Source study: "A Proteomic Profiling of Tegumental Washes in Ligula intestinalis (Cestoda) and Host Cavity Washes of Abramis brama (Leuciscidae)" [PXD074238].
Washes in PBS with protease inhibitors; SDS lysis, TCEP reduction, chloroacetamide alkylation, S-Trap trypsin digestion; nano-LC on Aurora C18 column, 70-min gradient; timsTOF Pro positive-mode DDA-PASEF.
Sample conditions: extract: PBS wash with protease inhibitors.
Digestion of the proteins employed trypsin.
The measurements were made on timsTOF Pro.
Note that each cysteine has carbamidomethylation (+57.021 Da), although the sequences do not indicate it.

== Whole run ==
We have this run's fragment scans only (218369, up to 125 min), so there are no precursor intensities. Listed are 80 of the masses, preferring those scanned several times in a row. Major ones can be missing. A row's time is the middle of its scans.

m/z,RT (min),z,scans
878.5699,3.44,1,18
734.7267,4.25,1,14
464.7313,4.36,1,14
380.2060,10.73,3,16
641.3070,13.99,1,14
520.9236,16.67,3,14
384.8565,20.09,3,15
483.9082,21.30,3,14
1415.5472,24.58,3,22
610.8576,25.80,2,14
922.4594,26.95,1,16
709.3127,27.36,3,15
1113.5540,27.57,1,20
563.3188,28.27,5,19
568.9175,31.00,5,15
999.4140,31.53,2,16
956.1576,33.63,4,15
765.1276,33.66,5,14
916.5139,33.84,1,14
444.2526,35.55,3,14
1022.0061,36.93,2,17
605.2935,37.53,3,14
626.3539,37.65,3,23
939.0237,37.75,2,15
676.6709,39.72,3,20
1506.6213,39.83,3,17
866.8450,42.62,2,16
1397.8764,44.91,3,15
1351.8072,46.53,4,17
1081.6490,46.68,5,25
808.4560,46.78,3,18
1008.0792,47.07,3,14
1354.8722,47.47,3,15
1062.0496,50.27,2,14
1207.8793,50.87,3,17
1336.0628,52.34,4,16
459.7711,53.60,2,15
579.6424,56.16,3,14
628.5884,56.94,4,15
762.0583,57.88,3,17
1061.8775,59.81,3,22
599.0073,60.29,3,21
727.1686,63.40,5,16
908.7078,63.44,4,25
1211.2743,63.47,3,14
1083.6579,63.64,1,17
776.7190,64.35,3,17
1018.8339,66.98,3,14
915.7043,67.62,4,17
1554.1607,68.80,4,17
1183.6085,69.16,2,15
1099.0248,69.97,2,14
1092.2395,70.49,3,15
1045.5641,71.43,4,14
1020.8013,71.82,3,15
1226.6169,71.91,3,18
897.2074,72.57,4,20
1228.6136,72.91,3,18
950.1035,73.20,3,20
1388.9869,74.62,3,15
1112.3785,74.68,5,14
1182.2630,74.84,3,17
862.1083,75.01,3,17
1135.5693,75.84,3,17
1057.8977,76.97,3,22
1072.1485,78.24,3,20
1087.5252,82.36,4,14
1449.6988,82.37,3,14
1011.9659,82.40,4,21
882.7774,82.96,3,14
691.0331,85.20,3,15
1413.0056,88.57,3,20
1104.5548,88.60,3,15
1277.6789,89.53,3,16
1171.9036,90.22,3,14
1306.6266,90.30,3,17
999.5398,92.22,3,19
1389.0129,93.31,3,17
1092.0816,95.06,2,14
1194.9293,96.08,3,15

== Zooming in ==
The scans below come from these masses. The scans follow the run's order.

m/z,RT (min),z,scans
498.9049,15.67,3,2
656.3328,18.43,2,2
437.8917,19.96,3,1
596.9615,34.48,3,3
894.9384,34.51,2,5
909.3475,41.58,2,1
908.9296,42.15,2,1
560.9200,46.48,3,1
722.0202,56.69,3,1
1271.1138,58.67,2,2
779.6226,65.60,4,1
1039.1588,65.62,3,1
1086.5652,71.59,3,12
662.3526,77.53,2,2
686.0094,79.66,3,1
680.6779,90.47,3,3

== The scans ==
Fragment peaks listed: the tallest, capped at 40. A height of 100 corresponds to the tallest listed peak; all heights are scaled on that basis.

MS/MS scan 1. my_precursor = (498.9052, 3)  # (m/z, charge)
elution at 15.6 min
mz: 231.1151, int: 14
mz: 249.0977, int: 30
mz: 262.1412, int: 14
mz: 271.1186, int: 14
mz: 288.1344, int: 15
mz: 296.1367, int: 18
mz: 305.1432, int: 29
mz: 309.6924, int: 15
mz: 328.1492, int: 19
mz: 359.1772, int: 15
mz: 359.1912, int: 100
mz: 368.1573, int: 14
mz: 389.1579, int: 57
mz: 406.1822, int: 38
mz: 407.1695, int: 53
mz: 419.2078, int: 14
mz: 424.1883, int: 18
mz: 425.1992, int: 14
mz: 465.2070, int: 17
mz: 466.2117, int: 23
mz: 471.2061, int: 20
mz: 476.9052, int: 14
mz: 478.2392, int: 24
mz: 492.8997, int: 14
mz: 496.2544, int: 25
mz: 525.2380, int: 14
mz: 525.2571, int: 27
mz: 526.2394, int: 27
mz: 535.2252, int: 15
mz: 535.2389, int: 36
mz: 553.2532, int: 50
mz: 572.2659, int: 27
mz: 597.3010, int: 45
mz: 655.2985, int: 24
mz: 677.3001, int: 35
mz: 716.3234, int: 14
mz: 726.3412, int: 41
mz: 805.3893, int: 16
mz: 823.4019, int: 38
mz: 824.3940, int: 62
Candidate: QHASFTPETHPDK
Confidence: 99%
Peak assignments:
mz: 231.1151, int: 14 (unassigned)
mz: 249.0977, int: 30 (b2-NH3)
mz: 262.1412, int: 14 (y2)
mz: 271.1186, int: 14 (unassigned)
mz: 288.1344, int: 15 (unassigned)
mz: 296.1367, int: 18 (internal HAS)
mz: 305.1432, int: 29 (unassigned)
mz: 309.6924, int: 15 (unassigned)
mz: 328.1492, int: 19 (b6-NH3^2+)
mz: 359.1772, int: 15 (unassigned)
mz: 359.1912, int: 100 (y3)
mz: 368.1573, int: 14 (internal ETH)
mz: 389.1579, int: 57 (unassigned)
mz: 406.1822, int: 38 (b4-H2O)
mz: 407.1695, int: 53 (b4-NH3)
mz: 419.2078, int: 14 (unassigned)
mz: 424.1883, int: 18 (b4)
mz: 425.1992, int: 14 (unassigned)
mz: 465.2070, int: 17 (internal PETH)
mz: 466.2117, int: 23 (unassigned)
mz: 471.2061, int: 20 (unassigned)
mz: 476.9052, int: 14 (unassigned)
mz: 478.2392, int: 24 (y4-H2O)
mz: 492.8997, int: 14 (prec-H2O^3+)
mz: 496.2544, int: 25 (y4)
mz: 525.2380, int: 14 (unassigned)
mz: 525.2571, int: 27 (unassigned)
mz: 526.2394, int: 27 (unassigned)
mz: 535.2252, int: 15 (unassigned)
mz: 535.2389, int: 36 (unassigned)
mz: 553.2532, int: 50 (b5-H2O)
mz: 572.2659, int: 27 (unassigned)
mz: 597.3010, int: 45 (y5)
mz: 655.2985, int: 24 (unassigned)
mz: 677.3001, int: 35 (unassigned)
mz: 716.3234, int: 14 (unassigned)
mz: 726.3412, int: 41 (y6)
mz: 805.3893, int: 16 (y7-H2O)
mz: 823.4019, int: 38 (y7)
mz: 824.3940, int: 62 (unassigned)

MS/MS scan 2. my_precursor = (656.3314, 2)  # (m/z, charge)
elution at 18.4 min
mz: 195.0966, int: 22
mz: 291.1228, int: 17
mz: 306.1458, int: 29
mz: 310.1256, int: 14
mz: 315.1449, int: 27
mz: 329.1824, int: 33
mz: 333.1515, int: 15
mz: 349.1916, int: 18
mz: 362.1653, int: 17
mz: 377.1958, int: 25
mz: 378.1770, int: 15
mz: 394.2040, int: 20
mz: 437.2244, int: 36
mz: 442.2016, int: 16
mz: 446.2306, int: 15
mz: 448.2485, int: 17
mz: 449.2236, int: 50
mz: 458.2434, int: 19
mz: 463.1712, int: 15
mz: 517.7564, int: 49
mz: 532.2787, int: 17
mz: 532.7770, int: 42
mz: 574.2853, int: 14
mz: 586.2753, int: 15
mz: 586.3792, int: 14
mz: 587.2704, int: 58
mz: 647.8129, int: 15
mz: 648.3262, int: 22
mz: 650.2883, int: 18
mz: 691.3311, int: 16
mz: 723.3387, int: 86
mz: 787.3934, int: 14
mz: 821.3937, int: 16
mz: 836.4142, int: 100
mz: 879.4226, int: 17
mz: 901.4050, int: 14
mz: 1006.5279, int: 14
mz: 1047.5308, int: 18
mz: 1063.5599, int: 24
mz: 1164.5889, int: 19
Candidate: FTGAVLHHGNMK
Confidence: 99%
Peak assignments:
mz: 195.0966, int: 22 (unassigned)
mz: 291.1228, int: 17 (unassigned)
mz: 306.1458, int: 29 (b3)
mz: 310.1256, int: 14 (unassigned)
mz: 315.1449, int: 27 (unassigned)
mz: 329.1824, int: 33 (internal TGAV)
mz: 333.1515, int: 15 (unassigned)
mz: 349.1916, int: 18 (unassigned)
mz: 362.1653, int: 17 (y6^2+)
mz: 377.1958, int: 25 (unassigned)
mz: 378.1770, int: 15 (unassigned)
mz: 394.2040, int: 20 (unassigned)
mz: 437.2244, int: 36 (unassigned)
mz: 442.2016, int: 16 (unassigned)
mz: 446.2306, int: 15 (unassigned)
mz: 448.2485, int: 17 (unassigned)
mz: 449.2236, int: 50 (y4)
mz: 458.2434, int: 19 (b5-H2O)
mz: 463.1712, int: 15 (unassigned)
mz: 517.7564, int: 49 (b10^2+)
mz: 532.2787, int: 17 (y10^2+)
mz: 532.7770, int: 42 (unassigned)
mz: 574.2853, int: 14 (b11-H2O^2+)
mz: 586.2753, int: 15 (y5)
mz: 586.3792, int: 14 (unassigned)
mz: 587.2704, int: 58 (unassigned)
mz: 647.8129, int: 15 (prec-NH3^2+)
mz: 648.3262, int: 22 (unassigned)
mz: 650.2883, int: 18 (unassigned)
mz: 691.3311, int: 16 (unassigned)
mz: 723.3387, int: 86 (y6)
mz: 787.3934, int: 14 (unassigned)
mz: 821.3937, int: 16 (unassigned)
mz: 836.4142, int: 100 (y7)
mz: 879.4226, int: 17 (unassigned)
mz: 901.4050, int: 14 (unassigned)
mz: 1006.5279, int: 14 (y9)
mz: 1047.5308, int: 18 (unassigned)
mz: 1063.5599, int: 24 (y10)
mz: 1164.5889, int: 19 (y11)

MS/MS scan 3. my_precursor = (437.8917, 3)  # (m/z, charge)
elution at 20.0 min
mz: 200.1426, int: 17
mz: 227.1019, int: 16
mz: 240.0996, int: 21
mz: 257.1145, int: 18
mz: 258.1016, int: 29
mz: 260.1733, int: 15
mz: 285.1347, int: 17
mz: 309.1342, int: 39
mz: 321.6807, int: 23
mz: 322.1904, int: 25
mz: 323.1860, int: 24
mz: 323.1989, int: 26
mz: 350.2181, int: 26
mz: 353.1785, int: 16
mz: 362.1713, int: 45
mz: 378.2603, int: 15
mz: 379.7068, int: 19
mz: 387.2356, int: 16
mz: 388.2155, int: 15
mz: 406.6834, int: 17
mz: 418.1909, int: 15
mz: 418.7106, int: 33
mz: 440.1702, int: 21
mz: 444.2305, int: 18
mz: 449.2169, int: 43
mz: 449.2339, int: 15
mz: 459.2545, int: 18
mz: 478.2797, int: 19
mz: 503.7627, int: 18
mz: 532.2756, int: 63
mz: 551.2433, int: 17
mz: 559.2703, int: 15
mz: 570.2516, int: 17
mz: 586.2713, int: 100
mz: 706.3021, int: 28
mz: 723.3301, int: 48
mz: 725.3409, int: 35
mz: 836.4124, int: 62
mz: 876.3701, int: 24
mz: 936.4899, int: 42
Same neutral mass as scan 2, at another charge, but 2 min later. The peaks in common include scan 2's y4, y5, y6, y6^2+, y7 and y10^2+.
Candidate: FTGAVLHHGNMK
Confidence: 99%
Peak assignments:
mz: 200.1426, int: 17 (unassigned)
mz: 227.1019, int: 16 (unassigned)
mz: 240.0996, int: 21 (unassigned)
mz: 257.1145, int: 18 (unassigned)
mz: 258.1016, int: 29 (unassigned)
mz: 260.1733, int: 15 (unassigned)
mz: 285.1347, int: 17 (unassigned)
mz: 309.1342, int: 39 (unassigned)
mz: 321.6807, int: 23 (unassigned)
mz: 322.1904, int: 25 (unassigned)
mz: 323.1860, int: 24 (unassigned)
mz: 323.1989, int: 26 (unassigned)
mz: 350.2181, int: 26 (internal VLH)
mz: 353.1785, int: 16 (unassigned)
mz: 362.1713, int: 45 (y6^2+)
mz: 378.2603, int: 15 (unassigned)
mz: 379.7068, int: 19 (unassigned)
mz: 387.2356, int: 16 (unassigned)
mz: 388.2155, int: 15 (unassigned)
mz: 406.6834, int: 17 (unassigned)
mz: 418.1909, int: 15 (unassigned)
mz: 418.7106, int: 33 (y7^2+)
mz: 440.1702, int: 21 (internal HGNM)
mz: 444.2305, int: 18 (unassigned)
mz: 449.2169, int: 43 (y4)
mz: 449.2339, int: 15 (unassigned)
mz: 459.2545, int: 18 (unassigned)
mz: 478.2797, int: 19 (unassigned)
mz: 503.7627, int: 18 (y9^2+)
mz: 532.2756, int: 63 (y10^2+)
mz: 551.2433, int: 17 (unassigned)
mz: 559.2703, int: 15 (unassigned)
mz: 570.2516, int: 17 (unassigned)
mz: 586.2713, int: 100 (y5)
mz: 706.3021, int: 28 (y6-NH3)
mz: 723.3301, int: 48 (y6)
mz: 725.3409, int: 35 (unassigned)
mz: 836.4124, int: 62 (y7)
mz: 876.3701, int: 24 (unassigned)
mz: 936.4899, int: 42 (unassigned)

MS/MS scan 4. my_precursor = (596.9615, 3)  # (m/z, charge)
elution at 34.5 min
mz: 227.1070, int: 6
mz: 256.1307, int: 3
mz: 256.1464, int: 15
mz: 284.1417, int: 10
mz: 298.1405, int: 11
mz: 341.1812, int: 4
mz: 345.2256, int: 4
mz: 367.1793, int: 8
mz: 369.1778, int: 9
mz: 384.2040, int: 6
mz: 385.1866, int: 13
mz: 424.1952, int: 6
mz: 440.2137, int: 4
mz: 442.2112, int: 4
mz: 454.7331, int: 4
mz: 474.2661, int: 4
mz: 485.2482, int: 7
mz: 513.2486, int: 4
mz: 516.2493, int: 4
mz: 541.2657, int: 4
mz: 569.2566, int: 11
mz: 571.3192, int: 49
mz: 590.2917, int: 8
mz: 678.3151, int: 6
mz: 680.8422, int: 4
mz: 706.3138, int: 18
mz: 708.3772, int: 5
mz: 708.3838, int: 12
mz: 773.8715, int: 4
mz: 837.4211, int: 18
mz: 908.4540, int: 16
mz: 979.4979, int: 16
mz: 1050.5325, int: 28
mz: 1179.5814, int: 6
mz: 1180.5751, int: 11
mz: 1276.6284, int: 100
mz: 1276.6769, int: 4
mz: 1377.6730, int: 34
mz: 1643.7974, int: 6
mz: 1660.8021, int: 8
Candidate: AGPWTPEAAAEHPEAVR
Confidence: 99%
Peak assignments:
mz: 227.1070, int: 6 (unassigned)
mz: 256.1307, int: 3 (unassigned)
mz: 256.1464, int: 15 (internal PW-CO)
mz: 284.1417, int: 10 (internal PW)
mz: 298.1405, int: 11 (internal PEA)
mz: 341.1812, int: 4 (unassigned)
mz: 345.2256, int: 4 (y3)
mz: 367.1793, int: 8 (internal PWT-H2O)
mz: 369.1778, int: 9 (internal PEAA)
mz: 384.2040, int: 6 (unassigned)
mz: 385.1866, int: 13 (internal PWT)
mz: 424.1952, int: 6 (unassigned)
mz: 440.2137, int: 4 (internal PEAAA)
mz: 442.2112, int: 4 (internal GPWT)
mz: 454.7331, int: 4 (y8^2+)
mz: 474.2661, int: 4 (y4)
mz: 485.2482, int: 7 (a5)
mz: 513.2486, int: 4 (b5)
mz: 516.2493, int: 4 (unassigned)
mz: 541.2657, int: 4 (unassigned)
mz: 569.2566, int: 11 (internal PEAAAE)
mz: 571.3192, int: 49 (y5)
mz: 590.2917, int: 8 (y11^2+)
mz: 678.3151, int: 6 (unassigned)
mz: 680.8422, int: 4 (unassigned)
mz: 706.3138, int: 18 (unassigned)
mz: 708.3772, int: 5 (y6)
mz: 708.3838, int: 12 (unassigned)
mz: 773.8715, int: 4 (y14-NH3^2+)
mz: 837.4211, int: 18 (y7)
mz: 908.4540, int: 16 (y8)
mz: 979.4979, int: 16 (y9)
mz: 1050.5325, int: 28 (y10)
mz: 1179.5814, int: 6 (y11)
mz: 1180.5751, int: 11 (unassigned)
mz: 1276.6284, int: 100 (y12)
mz: 1276.6769, int: 4 (unassigned)
mz: 1377.6730, int: 34 (y13)
mz: 1643.7974, int: 6 (y15-NH3)
mz: 1660.8021, int: 8 (y15)

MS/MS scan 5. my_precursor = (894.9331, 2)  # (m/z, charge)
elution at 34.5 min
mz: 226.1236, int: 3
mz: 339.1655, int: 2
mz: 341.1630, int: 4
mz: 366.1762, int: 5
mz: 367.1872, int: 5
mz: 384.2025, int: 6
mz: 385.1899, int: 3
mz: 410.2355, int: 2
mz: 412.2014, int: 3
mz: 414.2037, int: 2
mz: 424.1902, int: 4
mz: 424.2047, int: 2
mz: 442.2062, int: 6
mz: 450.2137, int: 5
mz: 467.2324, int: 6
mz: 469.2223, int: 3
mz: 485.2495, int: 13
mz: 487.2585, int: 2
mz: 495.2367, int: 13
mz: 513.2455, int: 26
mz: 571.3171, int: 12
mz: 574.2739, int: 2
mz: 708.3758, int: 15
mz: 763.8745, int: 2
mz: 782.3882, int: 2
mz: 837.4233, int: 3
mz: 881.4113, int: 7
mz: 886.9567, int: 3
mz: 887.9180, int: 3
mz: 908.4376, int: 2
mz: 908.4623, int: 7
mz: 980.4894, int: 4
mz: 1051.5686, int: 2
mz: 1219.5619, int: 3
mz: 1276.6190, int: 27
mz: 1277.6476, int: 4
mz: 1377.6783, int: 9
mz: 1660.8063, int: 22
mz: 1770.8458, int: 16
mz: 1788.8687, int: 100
The same neutral mass as scan 4, in a different charge state and at about the same time. Recurring here: scan 4's b5, y5, y6, y7, y8, y12, y13 and y15.
Candidate: AGPWTPEAAAEHPEAVR
Confidence: 99%
Peak assignments:
mz: 226.1236, int: 3 (unassigned)
mz: 339.1655, int: 2 (unassigned)
mz: 341.1630, int: 4 (internal GPW)
mz: 366.1762, int: 5 (unassigned)
mz: 367.1872, int: 5 (unassigned)
mz: 384.2025, int: 6 (a4)
mz: 385.1899, int: 3 (internal PWT)
mz: 410.2355, int: 2 (unassigned)
mz: 412.2014, int: 3 (b4)
mz: 414.2037, int: 2 (unassigned)
mz: 424.1902, int: 4 (unassigned)
mz: 424.2047, int: 2 (unassigned)
mz: 442.2062, int: 6 (internal GPWT)
mz: 450.2137, int: 5 (unassigned)
mz: 467.2324, int: 6 (unassigned)
mz: 469.2223, int: 3 (unassigned)
mz: 485.2495, int: 13 (a5)
mz: 487.2585, int: 2 (unassigned)
mz: 495.2367, int: 13 (b5-H2O)
mz: 513.2455, int: 26 (b5)
mz: 571.3171, int: 12 (y5)
mz: 574.2739, int: 2 (unassigned)
mz: 708.3758, int: 15 (y6)
mz: 763.8745, int: 2 (unassigned)
mz: 782.3882, int: 2 (y14^2+)
mz: 837.4233, int: 3 (y7)
mz: 881.4113, int: 7 (b9)
mz: 886.9567, int: 3 (unassigned)
mz: 887.9180, int: 3 (unassigned)
mz: 908.4376, int: 2 (unassigned)
mz: 908.4623, int: 7 (y8)
mz: 980.4894, int: 4 (unassigned)
mz: 1051.5686, int: 2 (unassigned)
mz: 1219.5619, int: 3 (unassigned)
mz: 1276.6190, int: 27 (y12)
mz: 1277.6476, int: 4 (unassigned)
mz: 1377.6783, int: 9 (y13)
mz: 1660.8063, int: 22 (y15)
mz: 1770.8458, int: 16 (unassigned)
mz: 1788.8687, int: 100 (prec)

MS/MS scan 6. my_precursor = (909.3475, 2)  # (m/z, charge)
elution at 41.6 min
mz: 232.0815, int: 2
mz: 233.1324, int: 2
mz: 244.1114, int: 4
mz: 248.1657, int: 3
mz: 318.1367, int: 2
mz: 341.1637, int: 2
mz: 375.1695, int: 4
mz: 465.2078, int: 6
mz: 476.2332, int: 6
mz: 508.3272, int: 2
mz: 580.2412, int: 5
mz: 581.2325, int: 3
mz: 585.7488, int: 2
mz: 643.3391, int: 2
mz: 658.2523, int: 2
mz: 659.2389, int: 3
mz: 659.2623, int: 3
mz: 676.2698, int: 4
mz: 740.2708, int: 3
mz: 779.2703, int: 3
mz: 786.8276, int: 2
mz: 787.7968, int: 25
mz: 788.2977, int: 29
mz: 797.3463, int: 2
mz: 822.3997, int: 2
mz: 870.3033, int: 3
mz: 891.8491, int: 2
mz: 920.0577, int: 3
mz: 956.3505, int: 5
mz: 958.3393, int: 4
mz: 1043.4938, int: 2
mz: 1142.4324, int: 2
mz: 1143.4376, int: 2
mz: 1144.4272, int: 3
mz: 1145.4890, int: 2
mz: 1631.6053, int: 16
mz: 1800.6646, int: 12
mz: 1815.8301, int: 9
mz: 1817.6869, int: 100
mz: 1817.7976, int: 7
Candidate: WGPYGDWSECDGCTK
Confidence: 99%
Peak assignments:
mz: 232.0815, int: 2 (unassigned)
mz: 233.1324, int: 2 (unassigned)
mz: 244.1114, int: 4 (b2)
mz: 248.1657, int: 3 (unassigned)
mz: 318.1367, int: 2 (unassigned)
mz: 341.1637, int: 2 (b3)
mz: 375.1695, int: 4 (internal GPYG)
mz: 465.2078, int: 6 (y4)
mz: 476.2332, int: 6 (unassigned)
mz: 508.3272, int: 2 (unassigned)
mz: 580.2412, int: 5 (y5)
mz: 581.2325, int: 3 (unassigned)
mz: 585.7488, int: 2 (unassigned)
mz: 643.3391, int: 2 (unassigned)
mz: 658.2523, int: 2 (b6-H2O)
mz: 659.2389, int: 3 (unassigned)
mz: 659.2623, int: 3 (unassigned)
mz: 676.2698, int: 4 (b6)
mz: 740.2708, int: 3 (y6)
mz: 779.2703, int: 3 (y13-NH3^2+)
mz: 786.8276, int: 2 (unassigned)
mz: 787.7968, int: 25 (y13^2+)
mz: 788.2977, int: 29 (y13^2+ isotope)
mz: 797.3463, int: 2 (unassigned)
mz: 822.3997, int: 2 (unassigned)
mz: 870.3033, int: 3 (unassigned)
mz: 891.8491, int: 2 (unassigned)
mz: 920.0577, int: 3 (unassigned)
mz: 956.3505, int: 5 (y8)
mz: 958.3393, int: 4 (unassigned)
mz: 1043.4938, int: 2 (unassigned)
mz: 1142.4324, int: 2 (y9)
mz: 1143.4376, int: 2 (y9 isotope)
mz: 1144.4272, int: 3 (unassigned)
mz: 1145.4890, int: 2 (unassigned)
mz: 1631.6053, int: 16 (y14)
mz: 1800.6646, int: 12 (unassigned)
mz: 1815.8301, int: 9 (unassigned)
mz: 1817.6869, int: 100 (prec)
mz: 1817.7976, int: 7 (unassigned)

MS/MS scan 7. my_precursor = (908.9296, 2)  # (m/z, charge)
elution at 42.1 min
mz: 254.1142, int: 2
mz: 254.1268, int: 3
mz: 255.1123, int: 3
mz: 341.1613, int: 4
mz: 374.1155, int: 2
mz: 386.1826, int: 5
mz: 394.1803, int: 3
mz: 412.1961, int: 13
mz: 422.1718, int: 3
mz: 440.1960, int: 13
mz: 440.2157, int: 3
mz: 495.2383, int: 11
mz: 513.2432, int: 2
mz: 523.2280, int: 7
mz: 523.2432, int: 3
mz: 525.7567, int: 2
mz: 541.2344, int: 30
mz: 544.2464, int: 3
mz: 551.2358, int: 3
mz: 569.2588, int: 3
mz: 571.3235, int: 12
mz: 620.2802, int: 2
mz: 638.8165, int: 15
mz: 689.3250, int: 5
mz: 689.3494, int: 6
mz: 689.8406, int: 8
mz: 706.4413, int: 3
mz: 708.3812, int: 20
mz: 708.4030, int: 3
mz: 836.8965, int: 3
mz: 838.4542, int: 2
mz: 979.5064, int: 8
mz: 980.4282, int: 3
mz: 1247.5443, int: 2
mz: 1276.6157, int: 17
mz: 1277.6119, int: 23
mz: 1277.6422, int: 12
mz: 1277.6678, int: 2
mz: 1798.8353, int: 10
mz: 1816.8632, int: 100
Candidate: [Formyl]-AGPWTPEAAAEHPEAVR
Confidence: 40%
Competing matches: another sequence or form (confidence 60%)
Peak assignments:
mz: 254.1142, int: 2 (b3)
mz: 254.1268, int: 3 (unassigned)
mz: 255.1123, int: 3 (unassigned)
mz: 341.1613, int: 4 (internal GPW)
mz: 374.1155, int: 2 (unassigned)
mz: 386.1826, int: 5 (unassigned)
mz: 394.1803, int: 3 (unassigned)
mz: 412.1961, int: 13 (a4)
mz: 422.1718, int: 3 (unassigned)
mz: 440.1960, int: 13 (b4)
mz: 440.2157, int: 3 (internal PEAAA)
mz: 495.2383, int: 11 (unassigned)
mz: 513.2432, int: 2 (a5)
mz: 523.2280, int: 7 (b5-H2O)
mz: 523.2432, int: 3 (unassigned)
mz: 525.7567, int: 2 (unassigned)
mz: 541.2344, int: 30 (b5)
mz: 544.2464, int: 3 (unassigned)
mz: 551.2358, int: 3 (unassigned)
mz: 569.2588, int: 3 (internal PEAAAE)
mz: 571.3235, int: 12 (y5)
mz: 620.2802, int: 2 (b6-H2O)
mz: 638.8165, int: 15 (y12^2+)
mz: 689.3250, int: 5 (unassigned)
mz: 689.3494, int: 6 (y13^2+)
mz: 689.8406, int: 8 (unassigned)
mz: 706.4413, int: 3 (unassigned)
mz: 708.3812, int: 20 (y6)
mz: 708.4030, int: 3 (unassigned)
mz: 836.8965, int: 3 (unassigned)
mz: 838.4542, int: 2 (unassigned)
mz: 979.5064, int: 8 (y9)
mz: 980.4282, int: 3 (b10)
mz: 1247.5443, int: 2 (unassigned)
mz: 1276.6157, int: 17 (y12)
mz: 1277.6119, int: 23 (y12 isotope)
mz: 1277.6422, int: 12 (unassigned)
mz: 1277.6678, int: 2 (unassigned)
mz: 1798.8353, int: 10 (unassigned)
mz: 1816.8632, int: 100 (prec)

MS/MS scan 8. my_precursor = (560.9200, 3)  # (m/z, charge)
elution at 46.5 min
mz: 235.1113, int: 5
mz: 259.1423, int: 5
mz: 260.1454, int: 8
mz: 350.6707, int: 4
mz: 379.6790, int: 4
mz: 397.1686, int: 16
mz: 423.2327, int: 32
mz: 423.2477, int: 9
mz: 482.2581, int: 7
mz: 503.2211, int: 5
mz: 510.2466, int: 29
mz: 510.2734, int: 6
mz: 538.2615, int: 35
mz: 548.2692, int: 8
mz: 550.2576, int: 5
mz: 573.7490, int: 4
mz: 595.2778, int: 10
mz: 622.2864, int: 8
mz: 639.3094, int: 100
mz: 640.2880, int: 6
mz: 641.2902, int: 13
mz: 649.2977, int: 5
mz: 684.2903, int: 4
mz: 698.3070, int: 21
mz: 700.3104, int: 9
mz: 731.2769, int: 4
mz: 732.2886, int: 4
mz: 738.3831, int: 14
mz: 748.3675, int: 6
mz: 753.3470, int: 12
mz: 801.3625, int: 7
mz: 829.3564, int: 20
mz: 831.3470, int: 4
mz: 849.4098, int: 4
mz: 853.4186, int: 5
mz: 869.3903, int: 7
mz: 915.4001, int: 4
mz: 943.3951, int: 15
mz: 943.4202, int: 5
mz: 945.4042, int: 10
Candidate: VCHLMGMNVTDFTR
Confidence: 99%
Peak assignments:
mz: 235.1113, int: 5 (unassigned)
mz: 259.1423, int: 5 (y2-NH3)
mz: 260.1454, int: 8 (unassigned)
mz: 350.6707, int: 4 (unassigned)
mz: 379.6790, int: 4 (unassigned)
mz: 397.1686, int: 16 (b3)
mz: 423.2327, int: 32 (y3)
mz: 423.2477, int: 9 (unassigned)
mz: 482.2581, int: 7 (a4)
mz: 503.2211, int: 5 (unassigned)
mz: 510.2466, int: 29 (b4)
mz: 510.2734, int: 6 (unassigned)
mz: 538.2615, int: 35 (y4)
mz: 548.2692, int: 8 (unassigned)
mz: 550.2576, int: 5 (unassigned)
mz: 573.7490, int: 4 (unassigned)
mz: 595.2778, int: 10 (unassigned)
mz: 622.2864, int: 8 (y5-NH3)
mz: 639.3094, int: 100 (y5)
mz: 640.2880, int: 6 (unassigned)
mz: 641.2902, int: 13 (b5)
mz: 649.2977, int: 5 (unassigned)
mz: 684.2903, int: 4 (unassigned)
mz: 698.3070, int: 21 (b6)
mz: 700.3104, int: 9 (unassigned)
mz: 731.2769, int: 4 (unassigned)
mz: 732.2886, int: 4 (unassigned)
mz: 738.3831, int: 14 (y6)
mz: 748.3675, int: 6 (unassigned)
mz: 753.3470, int: 12 (unassigned)
mz: 801.3625, int: 7 (a7)
mz: 829.3564, int: 20 (b7)
mz: 831.3470, int: 4 (unassigned)
mz: 849.4098, int: 4 (unassigned)
mz: 853.4186, int: 5 (unassigned)
mz: 869.3903, int: 7 (unassigned)
mz: 915.4001, int: 4 (a8)
mz: 943.3951, int: 15 (b8)
mz: 943.4202, int: 5 (unassigned)
mz: 945.4042, int: 10 (unassigned)

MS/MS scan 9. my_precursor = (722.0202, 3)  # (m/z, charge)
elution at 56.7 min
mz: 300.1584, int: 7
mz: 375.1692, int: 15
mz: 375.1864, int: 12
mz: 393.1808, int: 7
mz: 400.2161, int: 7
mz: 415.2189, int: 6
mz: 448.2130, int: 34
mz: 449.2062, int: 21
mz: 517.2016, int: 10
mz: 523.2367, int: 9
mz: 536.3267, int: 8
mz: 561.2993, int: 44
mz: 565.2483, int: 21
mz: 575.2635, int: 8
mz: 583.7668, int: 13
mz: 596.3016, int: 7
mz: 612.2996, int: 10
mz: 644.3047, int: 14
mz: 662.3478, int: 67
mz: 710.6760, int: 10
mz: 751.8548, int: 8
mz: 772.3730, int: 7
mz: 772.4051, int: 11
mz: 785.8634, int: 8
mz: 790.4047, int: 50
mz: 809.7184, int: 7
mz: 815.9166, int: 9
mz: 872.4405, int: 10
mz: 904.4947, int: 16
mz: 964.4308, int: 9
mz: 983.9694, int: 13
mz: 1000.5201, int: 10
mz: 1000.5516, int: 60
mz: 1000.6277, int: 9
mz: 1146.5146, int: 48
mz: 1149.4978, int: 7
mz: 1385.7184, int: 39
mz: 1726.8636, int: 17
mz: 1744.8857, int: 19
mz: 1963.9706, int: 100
Candidate: EAGYNMIHFTPLQTLGESR
Confidence: 90%
Peak assignments:
mz: 300.1584, int: 7 (unassigned)
mz: 375.1692, int: 15 (unassigned)
mz: 375.1864, int: 12 (unassigned)
mz: 393.1808, int: 7 (unassigned)
mz: 400.2161, int: 7 (internal QTLG)
mz: 415.2189, int: 6 (unassigned)
mz: 448.2130, int: 34 (y4)
mz: 449.2062, int: 21 (unassigned)
mz: 517.2016, int: 10 (b5-H2O)
mz: 523.2367, int: 9 (b9-H2O^2+)
mz: 536.3267, int: 8 (unassigned)
mz: 561.2993, int: 44 (y5)
mz: 565.2483, int: 21 (unassigned)
mz: 575.2635, int: 8 (unassigned)
mz: 583.7668, int: 13 (unassigned)
mz: 596.3016, int: 7 (unassigned)
mz: 612.2996, int: 10 (unassigned)
mz: 644.3047, int: 14 (unassigned)
mz: 662.3478, int: 67 (y6)
mz: 710.6760, int: 10 (unassigned)
mz: 751.8548, int: 8 (b13^2+)
mz: 772.3730, int: 7 (unassigned)
mz: 772.4051, int: 11 (unassigned)
mz: 785.8634, int: 8 (unassigned)
mz: 790.4047, int: 50 (y7)
mz: 809.7184, int: 7 (unassigned)
mz: 815.9166, int: 9 (unassigned)
mz: 872.4405, int: 10 (y15^2+)
mz: 904.4947, int: 16 (unassigned)
mz: 964.4308, int: 9 (unassigned)
mz: 983.9694, int: 13 (unassigned)
mz: 1000.5201, int: 10 (unassigned)
mz: 1000.5516, int: 60 (y9)
mz: 1000.6277, int: 9 (unassigned)
mz: 1146.5146, int: 48 (b10-H2O)
mz: 1149.4978, int: 7 (unassigned)
mz: 1385.7184, int: 39 (y12)
mz: 1726.8636, int: 17 (y15-NH3)
mz: 1744.8857, int: 19 (unassigned)
mz: 1963.9706, int: 100 (y17)

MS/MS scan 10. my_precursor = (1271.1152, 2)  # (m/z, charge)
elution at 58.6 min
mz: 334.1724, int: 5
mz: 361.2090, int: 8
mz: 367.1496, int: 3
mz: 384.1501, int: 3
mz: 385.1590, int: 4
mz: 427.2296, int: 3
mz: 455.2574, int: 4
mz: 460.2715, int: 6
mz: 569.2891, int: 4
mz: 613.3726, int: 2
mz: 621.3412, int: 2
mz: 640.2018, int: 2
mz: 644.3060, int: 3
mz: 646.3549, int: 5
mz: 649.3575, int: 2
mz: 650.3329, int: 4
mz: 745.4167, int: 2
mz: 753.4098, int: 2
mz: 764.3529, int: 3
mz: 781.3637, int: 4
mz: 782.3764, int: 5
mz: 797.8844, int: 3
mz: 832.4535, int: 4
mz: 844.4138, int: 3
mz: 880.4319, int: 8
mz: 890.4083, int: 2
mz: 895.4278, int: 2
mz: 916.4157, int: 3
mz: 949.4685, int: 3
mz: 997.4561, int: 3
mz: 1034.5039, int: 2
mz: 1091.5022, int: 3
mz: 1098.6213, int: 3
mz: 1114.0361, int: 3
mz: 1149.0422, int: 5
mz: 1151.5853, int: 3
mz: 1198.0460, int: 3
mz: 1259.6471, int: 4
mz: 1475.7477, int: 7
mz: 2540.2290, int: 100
Candidate: FVAYYHVGKDEVVSDSVWVDVK
Confidence: 90%
Peak assignments:
mz: 334.1724, int: 5 (internal VAY)
mz: 361.2090, int: 8 (y3)
mz: 367.1496, int: 3 (unassigned)
mz: 384.1501, int: 3 (unassigned)
mz: 385.1590, int: 4 (unassigned)
mz: 427.2296, int: 3 (unassigned)
mz: 455.2574, int: 4 (unassigned)
mz: 460.2715, int: 6 (y4)
mz: 569.2891, int: 4 (unassigned)
mz: 613.3726, int: 2 (unassigned)
mz: 621.3412, int: 2 (unassigned)
mz: 640.2018, int: 2 (unassigned)
mz: 644.3060, int: 3 (b5)
mz: 646.3549, int: 5 (y5)
mz: 649.3575, int: 2 (unassigned)
mz: 650.3329, int: 4 (unassigned)
mz: 745.4167, int: 2 (y6)
mz: 753.4098, int: 2 (unassigned)
mz: 764.3529, int: 3 (unassigned)
mz: 781.3637, int: 4 (b6)
mz: 782.3764, int: 5 (unassigned)
mz: 797.8844, int: 3 (b14^2+)
mz: 832.4535, int: 4 (y7)
mz: 844.4138, int: 3 (unassigned)
mz: 880.4319, int: 8 (b7)
mz: 890.4083, int: 2 (b16-NH3^2+)
mz: 895.4278, int: 2 (unassigned)
mz: 916.4157, int: 3 (unassigned)
mz: 949.4685, int: 3 (y17^2+)
mz: 997.4561, int: 3 (unassigned)
mz: 1034.5039, int: 2 (y9)
mz: 1091.5022, int: 3 (unassigned)
mz: 1098.6213, int: 3 (unassigned)
mz: 1114.0361, int: 3 (unassigned)
mz: 1149.0422, int: 5 (unassigned)
mz: 1151.5853, int: 3 (unassigned)
mz: 1198.0460, int: 3 (unassigned)
mz: 1259.6471, int: 4 (unassigned)
mz: 1475.7477, int: 7 (unassigned)
mz: 2540.2290, int: 100 (unassigned)

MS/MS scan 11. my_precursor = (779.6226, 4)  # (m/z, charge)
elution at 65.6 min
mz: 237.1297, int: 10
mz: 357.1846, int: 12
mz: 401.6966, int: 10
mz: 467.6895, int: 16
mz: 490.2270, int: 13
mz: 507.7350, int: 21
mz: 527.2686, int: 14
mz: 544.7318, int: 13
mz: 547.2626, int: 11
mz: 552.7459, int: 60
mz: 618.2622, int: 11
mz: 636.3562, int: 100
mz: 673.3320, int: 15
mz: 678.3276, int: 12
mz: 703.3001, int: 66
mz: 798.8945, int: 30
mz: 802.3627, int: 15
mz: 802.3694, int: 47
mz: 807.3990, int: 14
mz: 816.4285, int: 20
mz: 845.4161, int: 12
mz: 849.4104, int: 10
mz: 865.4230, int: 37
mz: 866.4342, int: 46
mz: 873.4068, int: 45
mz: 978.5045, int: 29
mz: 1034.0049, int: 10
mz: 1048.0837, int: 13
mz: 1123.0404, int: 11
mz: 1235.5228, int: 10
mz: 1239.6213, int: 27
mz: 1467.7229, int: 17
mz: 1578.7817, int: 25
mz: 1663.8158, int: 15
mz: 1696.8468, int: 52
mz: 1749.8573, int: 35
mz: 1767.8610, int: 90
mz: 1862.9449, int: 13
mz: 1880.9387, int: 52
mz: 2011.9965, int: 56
Candidate: SSRDEQVACAMLATQLDNFLGGDPVQHR
Confidence: 90%
Peak assignments:
mz: 237.1297, int: 10 (unassigned)
mz: 357.1846, int: 12 (unassigned)
mz: 401.6966, int: 10 (unassigned)
mz: 467.6895, int: 16 (unassigned)
mz: 490.2270, int: 13 (internal LDNF)
mz: 507.7350, int: 21 (unassigned)
mz: 527.2686, int: 14 (unassigned)
mz: 544.7318, int: 13 (unassigned)
mz: 547.2626, int: 11 (unassigned)
mz: 552.7459, int: 60 (b10^2+)
mz: 618.2622, int: 11 (b11^2+)
mz: 636.3562, int: 100 (y5)
mz: 673.3320, int: 15 (unassigned)
mz: 678.3276, int: 12 (unassigned)
mz: 703.3001, int: 66 (b6)
mz: 798.8945, int: 30 (unassigned)
mz: 802.3627, int: 15 (unassigned)
mz: 802.3694, int: 47 (b7)
mz: 807.3990, int: 14 (unassigned)
mz: 816.4285, int: 20 (unassigned)
mz: 845.4161, int: 12 (a8)
mz: 849.4104, int: 10 (unassigned)
mz: 865.4230, int: 37 (y8)
mz: 866.4342, int: 46 (unassigned)
mz: 873.4068, int: 45 (b8)
mz: 978.5045, int: 29 (y9)
mz: 1034.0049, int: 10 (unassigned)
mz: 1048.0837, int: 13 (unassigned)
mz: 1123.0404, int: 11 (unassigned)
mz: 1235.5228, int: 10 (b11)
mz: 1239.6213, int: 27 (y11)
mz: 1467.7229, int: 17 (y13)
mz: 1578.7817, int: 25 (y14-NH3)
mz: 1663.8158, int: 15 (unassigned)
mz: 1696.8468, int: 52 (y15)
mz: 1749.8573, int: 35 (y16-H2O)
mz: 1767.8610, int: 90 (y16)
mz: 1862.9449, int: 13 (y17-H2O)
mz: 1880.9387, int: 52 (y17)
mz: 2011.9965, int: 56 (y18)

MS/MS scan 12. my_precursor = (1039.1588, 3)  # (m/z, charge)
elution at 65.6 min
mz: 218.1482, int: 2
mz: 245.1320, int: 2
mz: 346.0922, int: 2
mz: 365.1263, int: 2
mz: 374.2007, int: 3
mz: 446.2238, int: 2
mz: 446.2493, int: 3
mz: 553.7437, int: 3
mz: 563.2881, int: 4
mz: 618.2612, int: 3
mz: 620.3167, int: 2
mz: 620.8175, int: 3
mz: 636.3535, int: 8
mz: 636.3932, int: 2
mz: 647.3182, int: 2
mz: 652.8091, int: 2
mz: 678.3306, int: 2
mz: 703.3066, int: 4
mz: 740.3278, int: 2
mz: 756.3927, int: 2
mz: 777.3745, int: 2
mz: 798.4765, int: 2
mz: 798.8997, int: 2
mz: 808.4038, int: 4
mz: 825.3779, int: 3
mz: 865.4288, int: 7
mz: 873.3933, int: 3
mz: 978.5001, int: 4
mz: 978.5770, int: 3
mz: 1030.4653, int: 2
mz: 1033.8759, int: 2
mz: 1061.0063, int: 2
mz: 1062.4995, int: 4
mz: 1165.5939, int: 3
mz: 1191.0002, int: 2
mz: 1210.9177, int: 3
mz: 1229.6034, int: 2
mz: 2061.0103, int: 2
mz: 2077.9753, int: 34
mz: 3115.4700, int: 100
Same neutral mass as scan 11, at another charge and at about the same time. Shared peaks include scan 11's b6, b8, b11^2+, y5, y8 and y9.
Candidate: SSRDEQVACAMLATQLDNFLGGDPVQHR
Confidence: 90%
Peak assignments:
mz: 218.1482, int: 2 (unassigned)
mz: 245.1320, int: 2 (unassigned)
mz: 346.0922, int: 2 (unassigned)
mz: 365.1263, int: 2 (unassigned)
mz: 374.2007, int: 3 (unassigned)
mz: 446.2238, int: 2 (unassigned)
mz: 446.2493, int: 3 (unassigned)
mz: 553.7437, int: 3 (unassigned)
mz: 563.2881, int: 4 (y10^2+)
mz: 618.2612, int: 3 (b11^2+)
mz: 620.3167, int: 2 (y11^2+)
mz: 620.8175, int: 3 (y11^2+ isotope)
mz: 636.3535, int: 8 (y5)
mz: 636.3932, int: 2 (unassigned)
mz: 647.3182, int: 2 (unassigned)
mz: 652.8091, int: 2 (unassigned)
mz: 678.3306, int: 2 (unassigned)
mz: 703.3066, int: 4 (b6)
mz: 740.3278, int: 2 (unassigned)
mz: 756.3927, int: 2 (unassigned)
mz: 777.3745, int: 2 (unassigned)
mz: 798.4765, int: 2 (unassigned)
mz: 798.8997, int: 2 (unassigned)
mz: 808.4038, int: 4 (y7)
mz: 825.3779, int: 3 (unassigned)
mz: 865.4288, int: 7 (y8)
mz: 873.3933, int: 3 (b8)
mz: 978.5001, int: 4 (y9)
mz: 978.5770, int: 3 (unassigned)
mz: 1030.4653, int: 2 (unassigned)
mz: 1033.8759, int: 2 (unassigned)
mz: 1061.0063, int: 2 (unassigned)
mz: 1062.4995, int: 4 (unassigned)
mz: 1165.5939, int: 3 (unassigned)
mz: 1191.0002, int: 2 (unassigned)
mz: 1210.9177, int: 3 (unassigned)
mz: 1229.6034, int: 2 (unassigned)
mz: 2061.0103, int: 2 (unassigned)
mz: 2077.9753, int: 34 (unassigned)
mz: 3115.4700, int: 100 (prec)

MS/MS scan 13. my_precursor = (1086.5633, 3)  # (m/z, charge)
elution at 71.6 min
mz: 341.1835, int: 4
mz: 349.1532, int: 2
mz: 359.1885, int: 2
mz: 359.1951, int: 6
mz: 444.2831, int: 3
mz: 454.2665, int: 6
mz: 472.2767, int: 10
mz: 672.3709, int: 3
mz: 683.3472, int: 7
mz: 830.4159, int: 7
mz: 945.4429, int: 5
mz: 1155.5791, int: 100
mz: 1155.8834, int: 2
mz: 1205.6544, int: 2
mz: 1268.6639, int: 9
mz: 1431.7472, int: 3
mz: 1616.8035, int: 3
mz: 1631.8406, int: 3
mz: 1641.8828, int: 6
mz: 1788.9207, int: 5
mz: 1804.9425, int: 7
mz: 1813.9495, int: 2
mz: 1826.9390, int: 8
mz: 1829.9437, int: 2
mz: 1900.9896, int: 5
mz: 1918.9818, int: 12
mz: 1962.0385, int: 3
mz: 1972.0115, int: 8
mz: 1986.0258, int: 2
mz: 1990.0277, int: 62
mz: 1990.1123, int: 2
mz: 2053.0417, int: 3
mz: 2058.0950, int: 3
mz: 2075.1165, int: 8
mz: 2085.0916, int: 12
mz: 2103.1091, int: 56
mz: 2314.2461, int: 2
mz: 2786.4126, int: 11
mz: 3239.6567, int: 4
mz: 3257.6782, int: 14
Candidate: unknown

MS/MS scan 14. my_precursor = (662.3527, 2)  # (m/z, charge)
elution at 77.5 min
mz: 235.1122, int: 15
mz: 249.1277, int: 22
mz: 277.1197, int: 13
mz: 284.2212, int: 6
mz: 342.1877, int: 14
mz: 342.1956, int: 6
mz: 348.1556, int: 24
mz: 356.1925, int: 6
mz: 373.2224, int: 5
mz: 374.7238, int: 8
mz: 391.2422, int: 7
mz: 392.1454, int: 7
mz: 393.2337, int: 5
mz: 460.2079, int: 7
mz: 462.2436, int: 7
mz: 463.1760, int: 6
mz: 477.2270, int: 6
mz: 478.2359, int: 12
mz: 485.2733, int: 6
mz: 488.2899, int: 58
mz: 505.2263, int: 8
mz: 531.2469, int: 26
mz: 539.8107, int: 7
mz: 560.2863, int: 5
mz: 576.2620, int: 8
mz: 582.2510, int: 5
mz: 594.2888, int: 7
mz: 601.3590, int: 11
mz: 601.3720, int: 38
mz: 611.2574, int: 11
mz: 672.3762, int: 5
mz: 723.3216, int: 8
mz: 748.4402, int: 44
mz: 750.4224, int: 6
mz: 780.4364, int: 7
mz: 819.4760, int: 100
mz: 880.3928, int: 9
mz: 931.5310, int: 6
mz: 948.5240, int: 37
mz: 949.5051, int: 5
Candidate: IDFEAFLPMLK
Confidence: 99%
Peak assignments:
mz: 235.1122, int: 15 (unassigned)
mz: 249.1277, int: 22 (unassigned)
mz: 277.1197, int: 13 (internal FE)
mz: 284.2212, int: 6 (unassigned)
mz: 342.1877, int: 14 (unassigned)
mz: 342.1956, int: 6 (unassigned)
mz: 348.1556, int: 24 (internal FEA)
mz: 356.1925, int: 6 (unassigned)
mz: 373.2224, int: 5 (y3-H2O)
mz: 374.7238, int: 8 (y6^2+)
mz: 391.2422, int: 7 (y3)
mz: 392.1454, int: 7 (internal DFE)
mz: 393.2337, int: 5 (unassigned)
mz: 460.2079, int: 7 (unassigned)
mz: 462.2436, int: 7 (unassigned)
mz: 463.1760, int: 6 (unassigned)
mz: 477.2270, int: 6 (unassigned)
mz: 478.2359, int: 12 (unassigned)
mz: 485.2733, int: 6 (unassigned)
mz: 488.2899, int: 58 (y4)
mz: 505.2263, int: 8 (b4)
mz: 531.2469, int: 26 (unassigned)
mz: 539.8107, int: 7 (unassigned)
mz: 560.2863, int: 5 (unassigned)
mz: 576.2620, int: 8 (b5)
mz: 582.2510, int: 5 (unassigned)
mz: 594.2888, int: 7 (unassigned)
mz: 601.3590, int: 11 (unassigned)
mz: 601.3720, int: 38 (y5)
mz: 611.2574, int: 11 (unassigned)
mz: 672.3762, int: 5 (unassigned)
mz: 723.3216, int: 8 (b6)
mz: 748.4402, int: 44 (y6)
mz: 750.4224, int: 6 (unassigned)
mz: 780.4364, int: 7 (unassigned)
mz: 819.4760, int: 100 (y7)
mz: 880.3928, int: 9 (unassigned)
mz: 931.5310, int: 6 (unassigned)
mz: 948.5240, int: 37 (y8)
mz: 949.5051, int: 5 (unassigned)

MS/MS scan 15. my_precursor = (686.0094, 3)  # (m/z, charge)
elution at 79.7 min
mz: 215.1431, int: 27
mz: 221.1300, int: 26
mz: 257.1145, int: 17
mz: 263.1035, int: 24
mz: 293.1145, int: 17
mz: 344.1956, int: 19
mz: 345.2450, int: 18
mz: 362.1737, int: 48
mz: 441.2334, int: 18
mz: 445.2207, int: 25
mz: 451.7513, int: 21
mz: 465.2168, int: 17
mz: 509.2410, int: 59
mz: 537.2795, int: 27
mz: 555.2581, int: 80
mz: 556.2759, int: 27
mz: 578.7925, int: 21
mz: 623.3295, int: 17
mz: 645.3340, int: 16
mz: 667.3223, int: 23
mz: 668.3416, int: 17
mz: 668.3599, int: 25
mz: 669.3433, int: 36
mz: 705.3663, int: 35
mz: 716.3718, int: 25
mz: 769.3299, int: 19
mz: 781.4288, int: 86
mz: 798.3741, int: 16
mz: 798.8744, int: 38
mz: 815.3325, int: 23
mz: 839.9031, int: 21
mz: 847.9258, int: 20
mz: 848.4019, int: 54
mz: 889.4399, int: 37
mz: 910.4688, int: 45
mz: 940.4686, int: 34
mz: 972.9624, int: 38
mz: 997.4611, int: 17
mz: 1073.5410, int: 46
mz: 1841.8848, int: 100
Candidate: ITFVDFIM[Oxidation]YELLDQHR
Confidence: 99%
Peak assignments:
mz: 215.1431, int: 27 (b2)
mz: 221.1300, int: 26 (unassigned)
mz: 257.1145, int: 17 (unassigned)
mz: 263.1035, int: 24 (internal DF)
mz: 293.1145, int: 17 (internal YE)
mz: 344.1956, int: 19 (b3-H2O)
mz: 345.2450, int: 18 (unassigned)
mz: 362.1737, int: 48 (unassigned)
mz: 441.2334, int: 18 (unassigned)
mz: 445.2207, int: 25 (unassigned)
mz: 451.7513, int: 21 (unassigned)
mz: 465.2168, int: 17 (unassigned)
mz: 509.2410, int: 59 (internal FVDF)
mz: 537.2795, int: 27 (y8^2+)
mz: 555.2581, int: 80 (y4)
mz: 556.2759, int: 27 (unassigned)
mz: 578.7925, int: 21 (unassigned)
mz: 623.3295, int: 17 (unassigned)
mz: 645.3340, int: 16 (unassigned)
mz: 667.3223, int: 23 (y10^2+)
mz: 668.3416, int: 17 (y5)
mz: 668.3599, int: 25 (unassigned)
mz: 669.3433, int: 36 (unassigned)
mz: 705.3663, int: 35 (b6-H2O)
mz: 716.3718, int: 25 (unassigned)
mz: 769.3299, int: 19 (unassigned)
mz: 781.4288, int: 86 (y6)
mz: 798.3741, int: 16 (y12^2+)
mz: 798.8744, int: 38 (unassigned)
mz: 815.3325, int: 23 (unassigned)
mz: 839.9031, int: 21 (unassigned)
mz: 847.9258, int: 20 (y13^2+)
mz: 848.4019, int: 54 (unassigned)
mz: 889.4399, int: 37 (unassigned)
mz: 910.4688, int: 45 (y7)
mz: 940.4686, int: 34 (unassigned)
mz: 972.9624, int: 38 (unassigned)
mz: 997.4611, int: 17 (unassigned)
mz: 1073.5410, int: 46 (y8)
mz: 1841.8848, int: 100 (y14)

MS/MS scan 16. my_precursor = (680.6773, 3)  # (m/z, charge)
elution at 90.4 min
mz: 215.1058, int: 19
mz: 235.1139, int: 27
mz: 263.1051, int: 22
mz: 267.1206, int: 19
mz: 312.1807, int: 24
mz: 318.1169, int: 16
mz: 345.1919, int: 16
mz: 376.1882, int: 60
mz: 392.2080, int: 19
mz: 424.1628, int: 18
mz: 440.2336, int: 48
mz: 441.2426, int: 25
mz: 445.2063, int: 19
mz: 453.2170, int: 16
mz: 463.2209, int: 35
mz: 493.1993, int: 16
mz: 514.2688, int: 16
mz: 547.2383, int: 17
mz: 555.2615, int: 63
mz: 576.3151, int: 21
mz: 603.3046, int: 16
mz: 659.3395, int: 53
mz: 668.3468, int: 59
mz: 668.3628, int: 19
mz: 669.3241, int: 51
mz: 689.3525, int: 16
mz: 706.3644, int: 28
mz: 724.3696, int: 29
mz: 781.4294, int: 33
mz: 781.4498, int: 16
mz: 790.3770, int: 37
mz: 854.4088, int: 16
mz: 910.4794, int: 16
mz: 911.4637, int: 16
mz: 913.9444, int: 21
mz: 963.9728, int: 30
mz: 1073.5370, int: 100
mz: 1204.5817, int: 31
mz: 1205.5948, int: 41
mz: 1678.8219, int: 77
Relative to scan 15, this peptide measures about 16.00 Da lighter. Shared peaks include that scan's y4, y5, y6, y7 and y8. Moved by the same mass, divided by the ion's charge: scan 15's y10^2+ to 659.34, y12^2+ to 790.38.
Candidate: ITFVDFIMYELLDQHR
Confidence: 99%
Peak assignments:
mz: 215.1058, int: 19 (unassigned)
mz: 235.1139, int: 27 (unassigned)
mz: 263.1051, int: 22 (unassigned)
mz: 267.1206, int: 19 (unassigned)
mz: 312.1807, int: 24 (y2)
mz: 318.1169, int: 16 (unassigned)
mz: 345.1919, int: 16 (unassigned)
mz: 376.1882, int: 60 (internal DFI)
mz: 392.2080, int: 19 (unassigned)
mz: 424.1628, int: 18 (unassigned)
mz: 440.2336, int: 48 (y3)
mz: 441.2426, int: 25 (unassigned)
mz: 445.2063, int: 19 (unassigned)
mz: 453.2170, int: 16 (unassigned)
mz: 463.2209, int: 35 (internal TFVD)
mz: 493.1993, int: 16 (unassigned)
mz: 514.2688, int: 16 (unassigned)
mz: 547.2383, int: 17 (unassigned)
mz: 555.2615, int: 63 (y4)
mz: 576.3151, int: 21 (unassigned)
mz: 603.3046, int: 16 (unassigned)
mz: 659.3395, int: 53 (y10^2+)
mz: 668.3468, int: 59 (y5)
mz: 668.3628, int: 19 (unassigned)
mz: 669.3241, int: 51 (unassigned)
mz: 689.3525, int: 16 (unassigned)
mz: 706.3644, int: 28 (unassigned)
mz: 724.3696, int: 29 (y11-NH3^2+)
mz: 781.4294, int: 33 (y6)
mz: 781.4498, int: 16 (unassigned)
mz: 790.3770, int: 37 (y12^2+)
mz: 854.4088, int: 16 (unassigned)
mz: 910.4794, int: 16 (y7)
mz: 911.4637, int: 16 (unassigned)
mz: 913.9444, int: 21 (unassigned)
mz: 963.9728, int: 30 (y15^2+)
mz: 1073.5370, int: 100 (y8)
mz: 1204.5817, int: 31 (y9)
mz: 1205.5948, int: 41 (y9 isotope)
mz: 1678.8219, int: 77 (y13)

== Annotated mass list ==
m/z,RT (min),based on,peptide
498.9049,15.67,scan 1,QHASFTPETHPDK
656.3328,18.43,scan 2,FTGAVLHHGNMK
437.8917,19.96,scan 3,FTGAVLHHGNMK
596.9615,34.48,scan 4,AGPWTPEAAAEHPEAVR
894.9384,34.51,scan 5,AGPWTPEAAAEHPEAVR
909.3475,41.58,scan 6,WGPYGDWSECDGCTK
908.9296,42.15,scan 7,[Formyl]-AGPWTPEAAAEHPEAVR (only a guess)
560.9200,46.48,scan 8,VCHLMGMNVTDFTR
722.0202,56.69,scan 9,EAGYNMIHFTPLQTLGESR
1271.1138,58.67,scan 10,FVAYYHVGKDEVVSDSVWVDVK
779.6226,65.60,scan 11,SSRDEQVACAMLATQLDNFLGGDPVQHR
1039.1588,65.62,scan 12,SSRDEQVACAMLATQLDNFLGGDPVQHR
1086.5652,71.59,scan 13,unknown
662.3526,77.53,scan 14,IDFEAFLPMLK
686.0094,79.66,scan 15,ITFVDFIM[Oxidation]YELLDQHR
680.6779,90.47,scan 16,ITFVDFIMYELLDQHR